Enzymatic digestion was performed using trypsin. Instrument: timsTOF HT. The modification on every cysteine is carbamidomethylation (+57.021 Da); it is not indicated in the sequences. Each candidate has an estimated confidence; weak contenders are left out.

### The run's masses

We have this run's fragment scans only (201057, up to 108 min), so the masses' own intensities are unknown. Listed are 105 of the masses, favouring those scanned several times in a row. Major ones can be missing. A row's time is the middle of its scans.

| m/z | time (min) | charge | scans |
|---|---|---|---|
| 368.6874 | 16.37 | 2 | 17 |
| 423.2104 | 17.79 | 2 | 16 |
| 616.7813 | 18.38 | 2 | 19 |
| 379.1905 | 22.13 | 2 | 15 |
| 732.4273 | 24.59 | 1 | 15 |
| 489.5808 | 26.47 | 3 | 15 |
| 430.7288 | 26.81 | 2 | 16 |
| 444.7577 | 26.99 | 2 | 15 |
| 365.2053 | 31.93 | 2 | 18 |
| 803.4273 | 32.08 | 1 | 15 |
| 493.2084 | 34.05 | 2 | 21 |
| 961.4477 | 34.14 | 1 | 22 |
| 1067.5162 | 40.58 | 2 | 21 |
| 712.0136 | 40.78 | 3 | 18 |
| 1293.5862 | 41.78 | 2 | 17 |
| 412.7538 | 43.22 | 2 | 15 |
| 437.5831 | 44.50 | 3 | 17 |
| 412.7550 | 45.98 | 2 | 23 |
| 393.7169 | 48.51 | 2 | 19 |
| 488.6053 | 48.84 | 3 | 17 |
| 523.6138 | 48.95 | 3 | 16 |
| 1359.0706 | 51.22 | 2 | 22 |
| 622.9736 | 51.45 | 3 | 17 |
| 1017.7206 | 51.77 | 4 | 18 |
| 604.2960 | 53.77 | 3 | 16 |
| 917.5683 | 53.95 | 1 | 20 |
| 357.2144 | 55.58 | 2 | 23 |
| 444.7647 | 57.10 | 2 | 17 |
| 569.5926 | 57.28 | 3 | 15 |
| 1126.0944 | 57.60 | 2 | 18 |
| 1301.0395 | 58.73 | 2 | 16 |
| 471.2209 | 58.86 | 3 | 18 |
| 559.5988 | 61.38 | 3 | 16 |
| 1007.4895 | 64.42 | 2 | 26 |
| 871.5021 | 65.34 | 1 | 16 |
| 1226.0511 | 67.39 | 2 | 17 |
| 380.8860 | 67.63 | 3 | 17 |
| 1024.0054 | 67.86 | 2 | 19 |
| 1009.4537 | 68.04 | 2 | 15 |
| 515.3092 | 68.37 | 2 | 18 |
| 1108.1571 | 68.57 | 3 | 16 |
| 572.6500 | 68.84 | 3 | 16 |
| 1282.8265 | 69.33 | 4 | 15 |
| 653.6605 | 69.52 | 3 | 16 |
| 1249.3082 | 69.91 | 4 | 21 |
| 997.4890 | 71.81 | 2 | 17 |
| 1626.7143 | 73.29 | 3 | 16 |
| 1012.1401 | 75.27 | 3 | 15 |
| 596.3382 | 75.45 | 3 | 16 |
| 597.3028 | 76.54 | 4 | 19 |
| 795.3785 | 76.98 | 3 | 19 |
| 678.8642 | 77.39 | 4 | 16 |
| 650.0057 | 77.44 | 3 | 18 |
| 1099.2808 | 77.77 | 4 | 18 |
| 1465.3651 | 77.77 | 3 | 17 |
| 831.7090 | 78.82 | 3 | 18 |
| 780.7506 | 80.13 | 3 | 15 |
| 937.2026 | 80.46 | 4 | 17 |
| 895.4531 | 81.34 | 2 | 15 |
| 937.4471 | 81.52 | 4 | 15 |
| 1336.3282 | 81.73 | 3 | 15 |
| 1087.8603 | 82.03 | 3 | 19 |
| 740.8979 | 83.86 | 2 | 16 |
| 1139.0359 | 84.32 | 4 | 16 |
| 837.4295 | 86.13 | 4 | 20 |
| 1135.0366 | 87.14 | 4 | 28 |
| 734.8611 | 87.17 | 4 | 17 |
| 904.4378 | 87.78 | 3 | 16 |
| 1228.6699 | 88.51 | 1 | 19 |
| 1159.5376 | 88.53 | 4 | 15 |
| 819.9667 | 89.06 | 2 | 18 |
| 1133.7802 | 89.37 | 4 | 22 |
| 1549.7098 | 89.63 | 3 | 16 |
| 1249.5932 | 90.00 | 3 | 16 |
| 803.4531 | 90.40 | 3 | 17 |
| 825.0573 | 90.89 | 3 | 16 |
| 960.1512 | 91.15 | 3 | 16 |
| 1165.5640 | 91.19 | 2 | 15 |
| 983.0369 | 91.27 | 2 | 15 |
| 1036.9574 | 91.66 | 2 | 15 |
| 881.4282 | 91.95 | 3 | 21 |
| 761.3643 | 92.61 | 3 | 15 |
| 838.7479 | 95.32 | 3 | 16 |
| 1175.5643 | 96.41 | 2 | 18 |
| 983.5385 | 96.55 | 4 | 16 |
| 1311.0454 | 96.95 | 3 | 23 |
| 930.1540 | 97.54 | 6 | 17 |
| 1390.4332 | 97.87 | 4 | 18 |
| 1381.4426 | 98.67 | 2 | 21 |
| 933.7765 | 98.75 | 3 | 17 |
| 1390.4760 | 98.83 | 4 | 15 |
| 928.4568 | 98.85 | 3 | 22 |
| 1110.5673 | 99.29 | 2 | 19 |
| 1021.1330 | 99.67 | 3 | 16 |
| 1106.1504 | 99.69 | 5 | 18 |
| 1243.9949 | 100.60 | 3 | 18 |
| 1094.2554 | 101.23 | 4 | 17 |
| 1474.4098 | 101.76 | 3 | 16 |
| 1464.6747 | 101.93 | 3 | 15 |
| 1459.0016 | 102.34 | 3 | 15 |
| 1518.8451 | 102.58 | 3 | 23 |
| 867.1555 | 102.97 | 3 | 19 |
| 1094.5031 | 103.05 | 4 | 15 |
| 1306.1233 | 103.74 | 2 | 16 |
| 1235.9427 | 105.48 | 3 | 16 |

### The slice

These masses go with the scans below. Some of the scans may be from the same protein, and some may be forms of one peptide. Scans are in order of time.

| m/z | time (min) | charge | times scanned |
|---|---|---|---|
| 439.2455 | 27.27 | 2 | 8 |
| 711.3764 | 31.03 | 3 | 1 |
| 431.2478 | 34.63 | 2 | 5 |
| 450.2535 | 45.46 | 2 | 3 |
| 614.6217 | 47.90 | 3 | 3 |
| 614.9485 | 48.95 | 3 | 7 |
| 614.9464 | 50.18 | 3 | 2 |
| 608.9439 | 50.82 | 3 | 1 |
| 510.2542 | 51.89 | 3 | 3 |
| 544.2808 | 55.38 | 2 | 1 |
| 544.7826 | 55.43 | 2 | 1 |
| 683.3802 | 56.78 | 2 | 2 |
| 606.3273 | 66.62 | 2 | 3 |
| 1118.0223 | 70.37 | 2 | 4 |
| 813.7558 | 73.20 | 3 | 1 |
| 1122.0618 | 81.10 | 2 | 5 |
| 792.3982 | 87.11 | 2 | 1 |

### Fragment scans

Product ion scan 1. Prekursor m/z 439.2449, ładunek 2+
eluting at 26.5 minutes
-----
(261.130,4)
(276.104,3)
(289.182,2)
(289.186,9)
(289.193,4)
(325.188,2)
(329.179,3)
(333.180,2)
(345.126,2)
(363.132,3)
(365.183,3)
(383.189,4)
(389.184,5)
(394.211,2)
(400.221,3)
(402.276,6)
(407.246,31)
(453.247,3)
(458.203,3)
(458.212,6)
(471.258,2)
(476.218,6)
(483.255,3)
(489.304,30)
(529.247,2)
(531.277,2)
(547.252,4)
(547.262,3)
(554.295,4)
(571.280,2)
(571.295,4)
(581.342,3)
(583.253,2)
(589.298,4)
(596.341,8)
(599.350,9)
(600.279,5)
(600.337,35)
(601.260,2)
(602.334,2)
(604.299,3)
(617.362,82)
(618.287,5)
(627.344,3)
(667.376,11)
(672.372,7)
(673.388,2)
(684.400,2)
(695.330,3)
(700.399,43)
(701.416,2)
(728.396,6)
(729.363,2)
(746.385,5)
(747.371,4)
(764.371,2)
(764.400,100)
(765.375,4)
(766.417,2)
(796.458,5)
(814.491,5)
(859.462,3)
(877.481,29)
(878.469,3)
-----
Peptide: IM[Oxidation]QSIAAK 99%
Fragment matches: 261.130 (b2); 276.104 (int(M[Oxidation]Q)); 289.186 (y3); 325.188 (b3-64); 329.179 (int(QSI)); 345.126 (int(M[Oxidation]QS-18)); 363.132 (int(M[Oxidation]QS)); 389.184 (b3); 400.221 (int(QSIA)); 402.276 (y4); 407.246 (parent-64^2); 458.203 (b4-18); 476.218 (b4); 489.304 (y5); 571.295 (b5-18); 589.298 (b5); 596.341 (b6-64); 599.350 (y6-18); 600.337 (y6-17); 617.362 (y6); 667.376 (b7-64); 700.399 (y7-64); 746.385 (y7-18); 747.371 (y7-17); 764.400 (y7); 877.481 (parent)

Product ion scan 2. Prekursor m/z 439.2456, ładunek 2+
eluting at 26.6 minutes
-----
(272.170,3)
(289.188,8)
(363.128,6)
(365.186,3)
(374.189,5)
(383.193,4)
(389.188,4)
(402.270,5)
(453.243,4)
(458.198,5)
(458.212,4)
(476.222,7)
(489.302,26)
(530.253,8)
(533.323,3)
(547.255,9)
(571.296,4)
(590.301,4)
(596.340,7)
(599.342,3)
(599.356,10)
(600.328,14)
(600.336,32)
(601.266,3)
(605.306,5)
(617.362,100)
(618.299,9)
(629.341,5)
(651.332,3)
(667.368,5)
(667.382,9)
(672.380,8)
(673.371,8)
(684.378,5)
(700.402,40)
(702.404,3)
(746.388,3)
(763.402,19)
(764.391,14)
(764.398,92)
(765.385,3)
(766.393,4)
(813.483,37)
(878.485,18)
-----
Same precursor as scan 1 and at about the same time. Shared peaks include that scan's b3, b4, y3, y4, y5, y6 and y7.
Peptide: IM[Oxidation]QSIAAK 99%
Fragment matches: 289.188 (y3); 374.189 (y7-17^2); 389.188 (b3); 402.270 (y4); 458.212 (b4-18); 476.222 (b4); 489.302 (y5); 571.296 (b5-18); 596.340 (b6-64); 599.356 (y6-18); 600.336 (y6-17); 617.362 (y6); 667.382 (b7-64); 700.402 (y7-64); 746.388 (y7-18); 764.398 (y7)

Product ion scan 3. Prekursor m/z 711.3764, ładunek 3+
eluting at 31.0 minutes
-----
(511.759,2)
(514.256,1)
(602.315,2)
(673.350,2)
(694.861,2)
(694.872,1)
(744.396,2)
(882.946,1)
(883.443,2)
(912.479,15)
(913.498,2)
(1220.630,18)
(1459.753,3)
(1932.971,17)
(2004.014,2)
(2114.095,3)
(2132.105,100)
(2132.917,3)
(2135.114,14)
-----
Peptide: KAPAPKPAENTDPAAAPTDAAK 90%
Fragment matches: 514.256 (y11^2); 602.315 (y6); 673.350 (y7); 694.861 (b14^2); 744.396 (y8); 882.946 (y18^2); 883.443 (y18^2 iso1); 912.479 (y10); 1220.630 (b12); 1459.753 (b15); 1932.971 (y20); 2004.014 (y21); 2132.105 (parent)

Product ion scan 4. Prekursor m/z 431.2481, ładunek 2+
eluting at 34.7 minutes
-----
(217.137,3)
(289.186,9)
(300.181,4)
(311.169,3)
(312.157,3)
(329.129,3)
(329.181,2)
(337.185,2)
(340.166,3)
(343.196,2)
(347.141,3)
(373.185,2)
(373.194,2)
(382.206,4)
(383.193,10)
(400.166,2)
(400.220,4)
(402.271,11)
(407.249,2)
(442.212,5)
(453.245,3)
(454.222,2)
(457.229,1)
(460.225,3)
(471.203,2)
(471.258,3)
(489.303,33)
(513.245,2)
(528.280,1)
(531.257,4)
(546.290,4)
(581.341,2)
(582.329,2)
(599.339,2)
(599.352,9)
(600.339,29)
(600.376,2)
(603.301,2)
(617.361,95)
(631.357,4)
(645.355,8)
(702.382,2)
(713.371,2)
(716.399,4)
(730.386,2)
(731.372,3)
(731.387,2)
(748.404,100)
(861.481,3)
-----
Against scan 1, the neutral mass is about 15.99 Da lighter. The peaks in common include that scan's y3, y4, y5 and y6. Shifted by that mass: scan 1's b3 to 373.194, b4 to 460.225, y7 to 748.404.
Peptide: IMQSIAAK 99%
Fragment matches: 217.137 (a2); 289.186 (y3); 300.181 (y6-18^2); 311.169 (int(QSI-18)); 329.129 (int(MQS-18)); 329.181 (int(QSI)); 343.196 (int(SIAA)); 347.141 (int(MQS)); 373.194 (b3); 400.220 (int(QSIA)); 402.271 (y4); 442.212 (b4-18); 460.225 (b4); 489.303 (y5); 599.352 (y6-18); 600.339 (y6-17); 617.361 (y6); 730.386 (y7-18); 731.372 (y7-17); 748.404 (y7); 861.481 (parent)

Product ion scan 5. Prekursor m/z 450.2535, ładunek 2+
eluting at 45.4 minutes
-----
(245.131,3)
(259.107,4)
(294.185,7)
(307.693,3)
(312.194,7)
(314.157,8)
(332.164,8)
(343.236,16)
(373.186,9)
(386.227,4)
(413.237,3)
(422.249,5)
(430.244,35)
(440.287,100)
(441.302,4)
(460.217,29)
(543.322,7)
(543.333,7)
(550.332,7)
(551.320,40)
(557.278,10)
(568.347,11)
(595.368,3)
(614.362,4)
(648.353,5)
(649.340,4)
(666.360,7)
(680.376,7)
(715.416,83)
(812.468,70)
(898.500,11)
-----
Peptide: SPFQPPVK 99%
Fragment matches: 245.131 (int(PF)); 332.164 (b3); 343.236 (y3); 373.186 (int(PFQ)); 440.287 (y4); 460.217 (b4); 551.320 (y5-17); 557.278 (b5); 568.347 (y5); 666.360 (int(PFQPPV)); 715.416 (y6); 812.468 (y7)

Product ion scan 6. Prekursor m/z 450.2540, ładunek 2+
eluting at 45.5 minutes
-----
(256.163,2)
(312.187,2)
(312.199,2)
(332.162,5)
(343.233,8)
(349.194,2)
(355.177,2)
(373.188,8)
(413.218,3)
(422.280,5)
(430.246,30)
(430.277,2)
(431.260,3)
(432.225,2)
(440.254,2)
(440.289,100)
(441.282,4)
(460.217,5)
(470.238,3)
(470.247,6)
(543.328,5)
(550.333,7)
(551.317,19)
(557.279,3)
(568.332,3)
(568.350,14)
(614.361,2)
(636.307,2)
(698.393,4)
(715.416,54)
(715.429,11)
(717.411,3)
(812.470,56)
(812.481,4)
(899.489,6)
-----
Same precursor as scan 5 and at about the same time. The peaks in common include scan 5's b3, b4, b5, y3, y4, y5, y6 and y7.
Peptide: SPFQPPVK 99%
Fragment matches: 332.162 (b3); 343.233 (y3); 373.188 (int(PFQ)); 422.280 (y4-18); 432.225 (a4); 440.289 (y4); 460.217 (b4); 470.238 (int(PFQP)); 551.317 (y5-17); 557.279 (b5); 568.350 (y5); 636.307 (b6-18); 698.393 (y6-17); 715.416 (y6); 812.470 (y7)

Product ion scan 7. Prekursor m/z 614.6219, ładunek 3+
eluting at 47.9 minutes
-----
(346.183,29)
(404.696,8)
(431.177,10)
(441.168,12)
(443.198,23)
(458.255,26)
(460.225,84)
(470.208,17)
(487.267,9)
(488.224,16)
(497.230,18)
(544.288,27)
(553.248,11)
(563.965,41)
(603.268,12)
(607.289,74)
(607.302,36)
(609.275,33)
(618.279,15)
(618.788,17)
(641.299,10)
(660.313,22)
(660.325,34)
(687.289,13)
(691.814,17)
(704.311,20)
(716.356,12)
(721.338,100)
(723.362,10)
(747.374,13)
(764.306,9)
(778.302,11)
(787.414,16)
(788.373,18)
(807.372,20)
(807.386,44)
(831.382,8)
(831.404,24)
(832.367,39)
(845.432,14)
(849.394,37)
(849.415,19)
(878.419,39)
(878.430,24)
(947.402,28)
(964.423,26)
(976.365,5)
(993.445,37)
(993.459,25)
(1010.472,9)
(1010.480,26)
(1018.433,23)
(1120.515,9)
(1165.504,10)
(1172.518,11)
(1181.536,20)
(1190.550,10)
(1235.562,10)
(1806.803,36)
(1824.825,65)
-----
Peptide: TKLDSDFADQNFNGNR 99%
Fragment matches: 346.183 (y3); 431.177 (int(LDSD)); 443.198 (y4-17); 458.255 (b4); 460.225 (y4); 488.224 (b9-18^2); 497.230 (b9^2); 607.289 (y5); 609.275 (b11-18^2); 618.279 (b11^2); 660.325 (b6); 691.814 (b12^2); 704.311 (y6-17); 721.338 (y6); 807.386 (b7); 832.367 (y7-17); 849.394 (y7); 878.430 (b8); 947.402 (y8-17); 964.423 (y8); 993.459 (b9); 1018.433 (y9-17); 1165.504 (y10-17); 1235.562 (b11)

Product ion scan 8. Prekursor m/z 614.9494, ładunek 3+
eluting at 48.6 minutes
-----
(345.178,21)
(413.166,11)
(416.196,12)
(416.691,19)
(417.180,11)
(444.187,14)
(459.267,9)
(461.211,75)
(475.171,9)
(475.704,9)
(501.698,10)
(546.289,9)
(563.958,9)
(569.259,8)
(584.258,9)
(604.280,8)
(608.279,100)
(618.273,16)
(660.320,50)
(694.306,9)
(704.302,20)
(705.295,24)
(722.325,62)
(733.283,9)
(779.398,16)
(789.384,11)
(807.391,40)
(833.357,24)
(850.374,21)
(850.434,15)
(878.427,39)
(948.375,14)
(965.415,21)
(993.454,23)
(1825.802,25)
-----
Peptide: TKLDSDFADQNFNGN[Deamidated]R 45%; TKLDSDFADQNFN[Deamidated]GNR 40%
Fragment matches under the best match: 417.180 (y7-17^2); 444.187 (y4-17); 461.211 (y4); 608.279 (y5); 618.273 (b11^2); 660.320 (b6); 705.295 (y6-17); 722.325 (y6); 779.398 (a7); 789.384 (b7-18); 807.391 (b7); 833.357 (y7-17); 850.374 (y7); 850.434 (a8); 878.427 (b8); 948.375 (y8-17); 965.415 (y8); 993.454 (b9)

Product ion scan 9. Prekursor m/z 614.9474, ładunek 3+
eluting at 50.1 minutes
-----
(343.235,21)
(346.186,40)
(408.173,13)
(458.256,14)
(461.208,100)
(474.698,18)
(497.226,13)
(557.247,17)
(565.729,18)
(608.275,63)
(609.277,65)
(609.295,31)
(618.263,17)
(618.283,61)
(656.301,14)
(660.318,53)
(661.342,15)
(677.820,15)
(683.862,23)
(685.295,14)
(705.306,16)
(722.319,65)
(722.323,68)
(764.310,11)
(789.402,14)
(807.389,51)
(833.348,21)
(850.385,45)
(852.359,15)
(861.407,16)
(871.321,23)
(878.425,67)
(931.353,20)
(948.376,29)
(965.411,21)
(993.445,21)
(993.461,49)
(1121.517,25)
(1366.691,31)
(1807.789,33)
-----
Compared with scan 7, this peptide measures about 0.98 Da heavier. Recurring here: that scan's b4, b6, b7, b8, b9, b9^2, b11^2 and y3. Shifted by that mass: scan 7's y4 to 461.208, y5 to 608.275, y6 to 722.323, y7 to 850.385, y8 to 965.411.
Peptide: TKLDSDFADQNFN[Deamidated]GNR 98%
Fragment matches: 343.235 (b3); 346.186 (y3); 458.256 (b4); 461.208 (y4); 474.698 (y8-17^2); 497.226 (b9^2); 608.275 (y5); 609.277 (parent-17^3); 618.283 (b11^2); 660.318 (b6); 705.306 (y6-17); 722.323 (y6); 807.389 (b7); 833.348 (y7-17); 850.385 (y7); 861.407 (b8-17); 878.425 (b8); 948.376 (y8-17); 965.411 (y8); 993.445 (b9); 1121.517 (b10)

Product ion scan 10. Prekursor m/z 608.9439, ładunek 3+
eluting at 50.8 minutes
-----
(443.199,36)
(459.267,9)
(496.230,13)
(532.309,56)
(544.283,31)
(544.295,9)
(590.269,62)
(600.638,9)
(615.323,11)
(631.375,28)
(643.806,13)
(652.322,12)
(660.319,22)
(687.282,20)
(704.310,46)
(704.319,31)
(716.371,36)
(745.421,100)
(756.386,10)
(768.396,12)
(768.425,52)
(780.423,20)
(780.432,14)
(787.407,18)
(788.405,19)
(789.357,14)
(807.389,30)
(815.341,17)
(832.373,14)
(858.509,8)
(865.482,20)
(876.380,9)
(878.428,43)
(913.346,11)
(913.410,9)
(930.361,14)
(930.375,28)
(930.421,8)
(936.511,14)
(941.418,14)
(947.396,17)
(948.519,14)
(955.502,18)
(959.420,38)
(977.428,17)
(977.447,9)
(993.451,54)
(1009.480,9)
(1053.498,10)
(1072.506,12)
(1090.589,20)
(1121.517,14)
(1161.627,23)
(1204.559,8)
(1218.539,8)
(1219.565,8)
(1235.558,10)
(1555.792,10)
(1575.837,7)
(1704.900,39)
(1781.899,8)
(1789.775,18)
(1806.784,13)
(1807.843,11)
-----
Peptide: TKLDSDFADQNFN[Ammonia-loss]GNR 20%; TKLDSDFADQNFNGN[Ammonia-loss]R 20%
Fragment matches under the best match: 443.199 (y4); 590.269 (y5); 660.319 (b6); 687.282 (y6-17); 704.310 (y6); 807.389 (b7); 815.341 (y7-17); 832.373 (y7); 878.428 (b8); 930.375 (y8-17); 947.396 (y8); 993.451 (b9); 1121.517 (b10); 1218.539 (b11-17); 1235.558 (b11)

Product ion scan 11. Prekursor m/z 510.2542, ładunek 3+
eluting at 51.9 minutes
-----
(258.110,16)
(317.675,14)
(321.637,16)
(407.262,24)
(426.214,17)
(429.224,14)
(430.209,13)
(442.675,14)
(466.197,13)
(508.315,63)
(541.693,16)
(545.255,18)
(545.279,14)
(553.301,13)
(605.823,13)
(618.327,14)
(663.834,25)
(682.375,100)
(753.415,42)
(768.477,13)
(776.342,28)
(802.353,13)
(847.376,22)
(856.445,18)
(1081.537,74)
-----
Peptide: GFDKPACASSTLFK 90%
Fragment matches: 407.262 (y3); 430.209 (b4-18); 508.315 (y4); 545.279 (b5); 682.375 (y6); 753.415 (y7); 776.342 (b7); 847.376 (b8); 1081.537 (y10)

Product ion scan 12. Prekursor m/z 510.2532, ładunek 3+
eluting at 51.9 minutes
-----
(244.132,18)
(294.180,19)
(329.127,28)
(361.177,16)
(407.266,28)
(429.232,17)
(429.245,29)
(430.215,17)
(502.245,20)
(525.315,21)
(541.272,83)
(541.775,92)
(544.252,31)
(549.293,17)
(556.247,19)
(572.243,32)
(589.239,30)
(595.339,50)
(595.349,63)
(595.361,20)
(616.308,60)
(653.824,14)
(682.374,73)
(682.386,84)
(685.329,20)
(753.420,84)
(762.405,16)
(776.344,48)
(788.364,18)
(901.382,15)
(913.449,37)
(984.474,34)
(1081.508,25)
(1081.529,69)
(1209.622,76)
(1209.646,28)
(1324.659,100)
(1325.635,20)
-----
The same precursor as scan 11 and at about the same time. Shared peaks include that scan's b7, y3, y6, y7 and y10.
Peptide: GFDKPACASSTLFK 99%
Fragment matches: 294.180 (y2); 329.127 (int(PAC)); 407.266 (y3); 430.215 (b4-18); 541.272 (y10^2); 541.775 (y10^2 iso1); 595.349 (y5); 616.308 (b6); 653.824 (y12-18^2); 682.374 (y6); 753.420 (y7); 776.344 (b7); 913.449 (y8); 984.474 (y9); 1081.529 (y10); 1209.622 (y11); 1324.659 (y12)

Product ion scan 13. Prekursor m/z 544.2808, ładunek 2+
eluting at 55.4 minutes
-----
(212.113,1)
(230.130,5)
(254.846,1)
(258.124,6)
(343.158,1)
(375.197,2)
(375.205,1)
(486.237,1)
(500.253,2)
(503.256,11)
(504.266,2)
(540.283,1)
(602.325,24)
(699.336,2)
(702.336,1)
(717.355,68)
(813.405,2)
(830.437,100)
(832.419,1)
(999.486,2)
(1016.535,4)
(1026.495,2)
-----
Peptide: AWLDVQAER 95%
Fragment matches: 230.130 (a2); 258.124 (b2); 375.197 (y3); 486.237 (b4); 500.253 (y8-17^2); 503.256 (y4); 602.325 (y5); 699.336 (y6-18); 717.355 (y6); 813.405 (y7-17); 830.437 (y7); 999.486 (y8-17); 1016.535 (y8)

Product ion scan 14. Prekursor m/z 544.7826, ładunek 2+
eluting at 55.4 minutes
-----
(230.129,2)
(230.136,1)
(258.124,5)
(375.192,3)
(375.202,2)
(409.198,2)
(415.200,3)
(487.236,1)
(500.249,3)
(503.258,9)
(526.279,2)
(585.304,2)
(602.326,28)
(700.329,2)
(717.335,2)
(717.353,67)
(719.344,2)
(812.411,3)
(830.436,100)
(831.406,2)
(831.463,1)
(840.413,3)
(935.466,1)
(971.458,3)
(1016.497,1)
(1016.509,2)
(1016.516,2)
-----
Peptide: AWLDVQAER with an M+1 precursor 50%; AWIDVQAER with an M+1 precursor 50%
Fragment matches under the best match: 230.129 (a2); 258.124 (b2); 375.202 (y3); 415.200 (int(WLD)); 500.249 (y8-17^2); 503.258 (y4); 585.304 (b5); 602.326 (y5); 700.329 (y6-17); 717.353 (y6); 830.436 (y7); 1016.516 (y8)

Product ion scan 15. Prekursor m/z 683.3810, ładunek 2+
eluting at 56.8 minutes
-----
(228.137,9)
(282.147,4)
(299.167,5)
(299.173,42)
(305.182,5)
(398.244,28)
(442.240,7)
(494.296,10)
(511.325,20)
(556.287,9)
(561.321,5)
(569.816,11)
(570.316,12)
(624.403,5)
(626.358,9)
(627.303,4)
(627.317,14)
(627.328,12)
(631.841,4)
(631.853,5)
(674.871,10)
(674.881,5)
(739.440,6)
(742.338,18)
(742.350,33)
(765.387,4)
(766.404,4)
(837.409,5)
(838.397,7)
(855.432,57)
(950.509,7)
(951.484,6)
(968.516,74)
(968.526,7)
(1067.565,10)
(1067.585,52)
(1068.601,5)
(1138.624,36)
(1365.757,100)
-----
Peptide: NLAVLLDANHTGK 75%
Fragment matches: 228.137 (b2); 282.147 (b3-17); 299.173 (b3); 305.182 (y3); 398.244 (b4); 442.240 (y4); 494.296 (b5-17); 511.325 (b5); 556.287 (y5); 569.816 (y11^2); 570.316 (y11^2 iso1); 624.403 (b6); 626.358 (y12^2); 627.317 (y6); 674.871 (parent-17^2); 739.440 (b7); 742.350 (y7); 838.397 (y8-17); 855.432 (y8); 950.509 (y9-18); 951.484 (y9-17); 968.516 (y9); 1067.585 (y10); 1138.624 (y11); 1365.757 (parent)

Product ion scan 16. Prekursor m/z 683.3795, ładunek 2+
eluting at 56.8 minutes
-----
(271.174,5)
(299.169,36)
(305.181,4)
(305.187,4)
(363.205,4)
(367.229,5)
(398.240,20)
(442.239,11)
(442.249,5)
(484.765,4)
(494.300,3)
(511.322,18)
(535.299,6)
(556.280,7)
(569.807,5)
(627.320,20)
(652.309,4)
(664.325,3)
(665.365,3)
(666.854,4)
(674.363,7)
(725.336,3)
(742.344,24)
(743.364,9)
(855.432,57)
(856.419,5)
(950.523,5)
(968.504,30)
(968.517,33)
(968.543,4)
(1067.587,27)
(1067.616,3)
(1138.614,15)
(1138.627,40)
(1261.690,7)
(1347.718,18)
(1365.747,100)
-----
Peptide: NLAVLLDANHTGK 75%
Fragment matches: 271.174 (a3); 299.169 (b3); 305.181 (y3); 398.240 (b4); 442.239 (y4); 484.765 (y9^2); 494.300 (b5-17); 511.322 (b5); 556.280 (y5); 569.807 (y11^2); 627.320 (y6); 674.363 (parent-18^2); 742.344 (y7); 855.432 (y8); 950.523 (y9-18); 968.517 (y9); 1067.587 (y10); 1138.627 (y11); 1365.747 (parent)

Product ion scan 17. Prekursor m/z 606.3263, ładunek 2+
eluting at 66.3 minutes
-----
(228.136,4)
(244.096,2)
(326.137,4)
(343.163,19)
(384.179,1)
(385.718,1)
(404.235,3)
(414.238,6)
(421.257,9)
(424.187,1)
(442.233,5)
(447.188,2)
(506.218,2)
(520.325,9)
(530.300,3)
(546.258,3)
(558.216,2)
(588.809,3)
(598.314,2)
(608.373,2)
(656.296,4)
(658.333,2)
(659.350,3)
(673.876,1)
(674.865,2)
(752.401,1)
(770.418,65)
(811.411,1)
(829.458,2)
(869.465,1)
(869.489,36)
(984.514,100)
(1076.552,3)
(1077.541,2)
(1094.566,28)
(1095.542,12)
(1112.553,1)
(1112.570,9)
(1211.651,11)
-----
Peptide: VQDVYSVFVR 99%
Fragment matches: 228.136 (b2); 326.137 (b3-17); 343.163 (b3); 385.718 (y6^2); 404.235 (y3-17); 414.238 (a4); 421.257 (y3); 442.233 (b4); 520.325 (y4); 752.401 (y6-18); 770.418 (y6); 869.489 (y7); 984.514 (y8); 1094.566 (y9-18); 1095.542 (y9-17); 1112.570 (y9); 1211.651 (parent)

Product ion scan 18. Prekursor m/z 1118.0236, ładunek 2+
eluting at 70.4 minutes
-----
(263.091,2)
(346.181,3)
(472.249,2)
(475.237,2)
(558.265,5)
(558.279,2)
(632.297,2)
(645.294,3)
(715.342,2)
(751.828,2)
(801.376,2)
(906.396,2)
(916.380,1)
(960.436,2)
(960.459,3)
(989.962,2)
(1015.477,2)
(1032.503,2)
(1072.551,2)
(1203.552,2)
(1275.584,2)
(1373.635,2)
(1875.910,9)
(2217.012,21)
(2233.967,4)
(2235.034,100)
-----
Peptide: EQITNFEGLN[Deamidated]GAPAFSPDGNR 85%
Fragment matches: 346.181 (y3); 472.249 (b4); 558.265 (y5); 645.294 (y6); 715.342 (b6-18); 960.459 (y9); 1015.477 (b9-17); 1032.503 (b9); 1203.552 (y12); 1275.584 (b12); 1373.635 (y14); 2235.034 (parent)

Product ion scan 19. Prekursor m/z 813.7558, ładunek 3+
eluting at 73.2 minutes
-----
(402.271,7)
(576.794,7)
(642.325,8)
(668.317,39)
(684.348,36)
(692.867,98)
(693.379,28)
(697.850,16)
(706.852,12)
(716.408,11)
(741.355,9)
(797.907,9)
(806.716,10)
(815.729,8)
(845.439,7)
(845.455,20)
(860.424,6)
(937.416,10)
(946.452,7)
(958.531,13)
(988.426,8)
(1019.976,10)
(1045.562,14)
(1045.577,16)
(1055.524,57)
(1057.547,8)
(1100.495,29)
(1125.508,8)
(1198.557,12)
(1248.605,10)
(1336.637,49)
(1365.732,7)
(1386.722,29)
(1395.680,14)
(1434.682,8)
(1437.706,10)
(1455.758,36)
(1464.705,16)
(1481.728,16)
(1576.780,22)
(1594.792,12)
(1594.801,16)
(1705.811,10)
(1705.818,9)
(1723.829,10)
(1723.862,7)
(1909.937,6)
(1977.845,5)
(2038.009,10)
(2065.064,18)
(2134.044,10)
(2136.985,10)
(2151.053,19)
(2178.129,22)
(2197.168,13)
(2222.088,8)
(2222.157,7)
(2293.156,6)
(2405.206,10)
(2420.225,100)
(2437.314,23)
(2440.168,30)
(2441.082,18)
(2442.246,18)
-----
Peptide: FNLNASHSLAPNQSLEWQLAAK 99%
Fragment matches: 402.271 (y4); 576.794 (b11^2); 684.348 (y12-17^2); 692.867 (y12^2); 697.850 (b13^2); 716.408 (y6); 741.355 (b14^2); 797.907 (b15^2); 845.455 (y7); 946.452 (b17-18^2); 958.531 (y8); 1045.562 (y9); 1055.524 (b10); 1248.605 (b12-18); 1455.758 (y13); 1464.705 (b14-17); 1481.728 (b14); 1576.780 (b15-18); 1594.801 (b15); 1705.818 (b16-18); 1723.829 (b16); 1909.937 (b17); 2038.009 (b18); 2065.064 (y19); 2134.044 (b19-17); 2151.053 (b19); 2178.129 (y20); 2222.088 (b20); 2293.156 (b21)

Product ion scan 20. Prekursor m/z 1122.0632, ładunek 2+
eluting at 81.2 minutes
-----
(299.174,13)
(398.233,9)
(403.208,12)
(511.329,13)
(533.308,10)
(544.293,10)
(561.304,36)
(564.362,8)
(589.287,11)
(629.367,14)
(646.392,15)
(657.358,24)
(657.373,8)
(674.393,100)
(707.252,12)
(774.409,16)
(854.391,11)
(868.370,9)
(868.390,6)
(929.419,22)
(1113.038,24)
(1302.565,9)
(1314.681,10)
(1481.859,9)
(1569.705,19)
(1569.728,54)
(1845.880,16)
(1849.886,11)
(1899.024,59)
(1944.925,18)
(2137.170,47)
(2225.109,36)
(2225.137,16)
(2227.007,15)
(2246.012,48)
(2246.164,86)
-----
Peptide: LGQVYLPLGNQMPDQWGGNR 90%
Fragment matches: 299.174 (b3); 398.233 (b4); 403.208 (y4); 533.308 (a5); 561.304 (b5); 589.287 (y5); 646.392 (a6); 657.358 (b6-17); 674.393 (b6); 929.419 (y8); 1113.038 (parent-18^2); 1302.565 (y11); 1314.681 (b12); 1569.728 (y14); 1845.880 (y16); 1944.925 (y17)

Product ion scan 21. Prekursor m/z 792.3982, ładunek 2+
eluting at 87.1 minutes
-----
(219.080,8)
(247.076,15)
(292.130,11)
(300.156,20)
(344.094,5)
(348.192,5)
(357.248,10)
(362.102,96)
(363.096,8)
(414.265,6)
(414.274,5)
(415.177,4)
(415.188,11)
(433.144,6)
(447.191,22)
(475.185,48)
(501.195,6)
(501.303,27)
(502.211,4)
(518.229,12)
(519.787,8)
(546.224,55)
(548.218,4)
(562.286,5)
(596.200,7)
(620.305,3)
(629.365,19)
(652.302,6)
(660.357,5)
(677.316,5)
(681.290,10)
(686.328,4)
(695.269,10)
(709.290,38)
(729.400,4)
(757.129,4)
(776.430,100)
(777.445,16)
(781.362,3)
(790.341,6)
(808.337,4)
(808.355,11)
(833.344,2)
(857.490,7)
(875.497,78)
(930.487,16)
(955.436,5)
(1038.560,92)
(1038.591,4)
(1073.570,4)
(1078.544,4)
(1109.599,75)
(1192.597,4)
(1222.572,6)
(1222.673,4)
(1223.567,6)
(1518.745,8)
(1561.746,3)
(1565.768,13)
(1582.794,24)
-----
Peptide: DMDIAYVFQSGPLK 99%
Fragment matches: 219.080 (a2); 247.076 (b2); 300.156 (int(DIA)); 344.094 (b3-18); 348.192 (int(IAY)); 357.248 (y3); 362.102 (b3); 414.274 (y4); 447.191 (a4); 475.185 (b4); 501.303 (y5); 518.229 (a5); 519.787 (y9^2); 546.224 (b5); 629.365 (y6); 660.357 (y12-18^2); 681.290 (a6); 709.290 (b6); 776.430 (y7); 790.341 (b7-18); 808.355 (b7); 857.490 (y8-18); 875.497 (y8); 955.436 (b8); 1038.560 (y9); 1109.599 (y10); 1222.673 (y11)

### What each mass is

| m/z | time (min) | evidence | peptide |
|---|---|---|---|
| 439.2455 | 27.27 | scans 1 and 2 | IM[Oxidation]QSIAAK |
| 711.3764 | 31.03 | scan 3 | KAPAPKPAENTDPAAAPTDAAK |
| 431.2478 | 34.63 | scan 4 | IMQSIAAK |
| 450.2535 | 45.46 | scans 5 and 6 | SPFQPPVK |
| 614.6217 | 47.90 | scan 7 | TKLDSDFADQNFNGNR |
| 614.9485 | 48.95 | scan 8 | TKLDSDFADQNFNGN[Deamidated]R (site uncertain) |
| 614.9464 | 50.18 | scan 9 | TKLDSDFADQNFN[Deamidated]GNR |
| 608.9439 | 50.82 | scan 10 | TKLDSDFADQNFN[Ammonia-loss]GNR (only a guess) |
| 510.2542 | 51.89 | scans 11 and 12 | GFDKPACASSTLFK |
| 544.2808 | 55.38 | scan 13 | AWLDVQAER |
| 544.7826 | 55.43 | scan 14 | AWLDVQAER with an M+1 precursor (I or L uncertain) |
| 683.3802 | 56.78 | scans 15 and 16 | NLAVLLDANHTGK (uncertain) |
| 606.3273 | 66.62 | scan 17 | VQDVYSVFVR |
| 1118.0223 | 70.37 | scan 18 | EQITNFEGLN[Deamidated]GAPAFSPDGNR |
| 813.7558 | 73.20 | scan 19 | FNLNASHSLAPNQSLEWQLAAK |
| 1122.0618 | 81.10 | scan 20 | LGQVYLPLGNQMPDQWGGNR |
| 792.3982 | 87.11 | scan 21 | DMDIAYVFQSGPLK |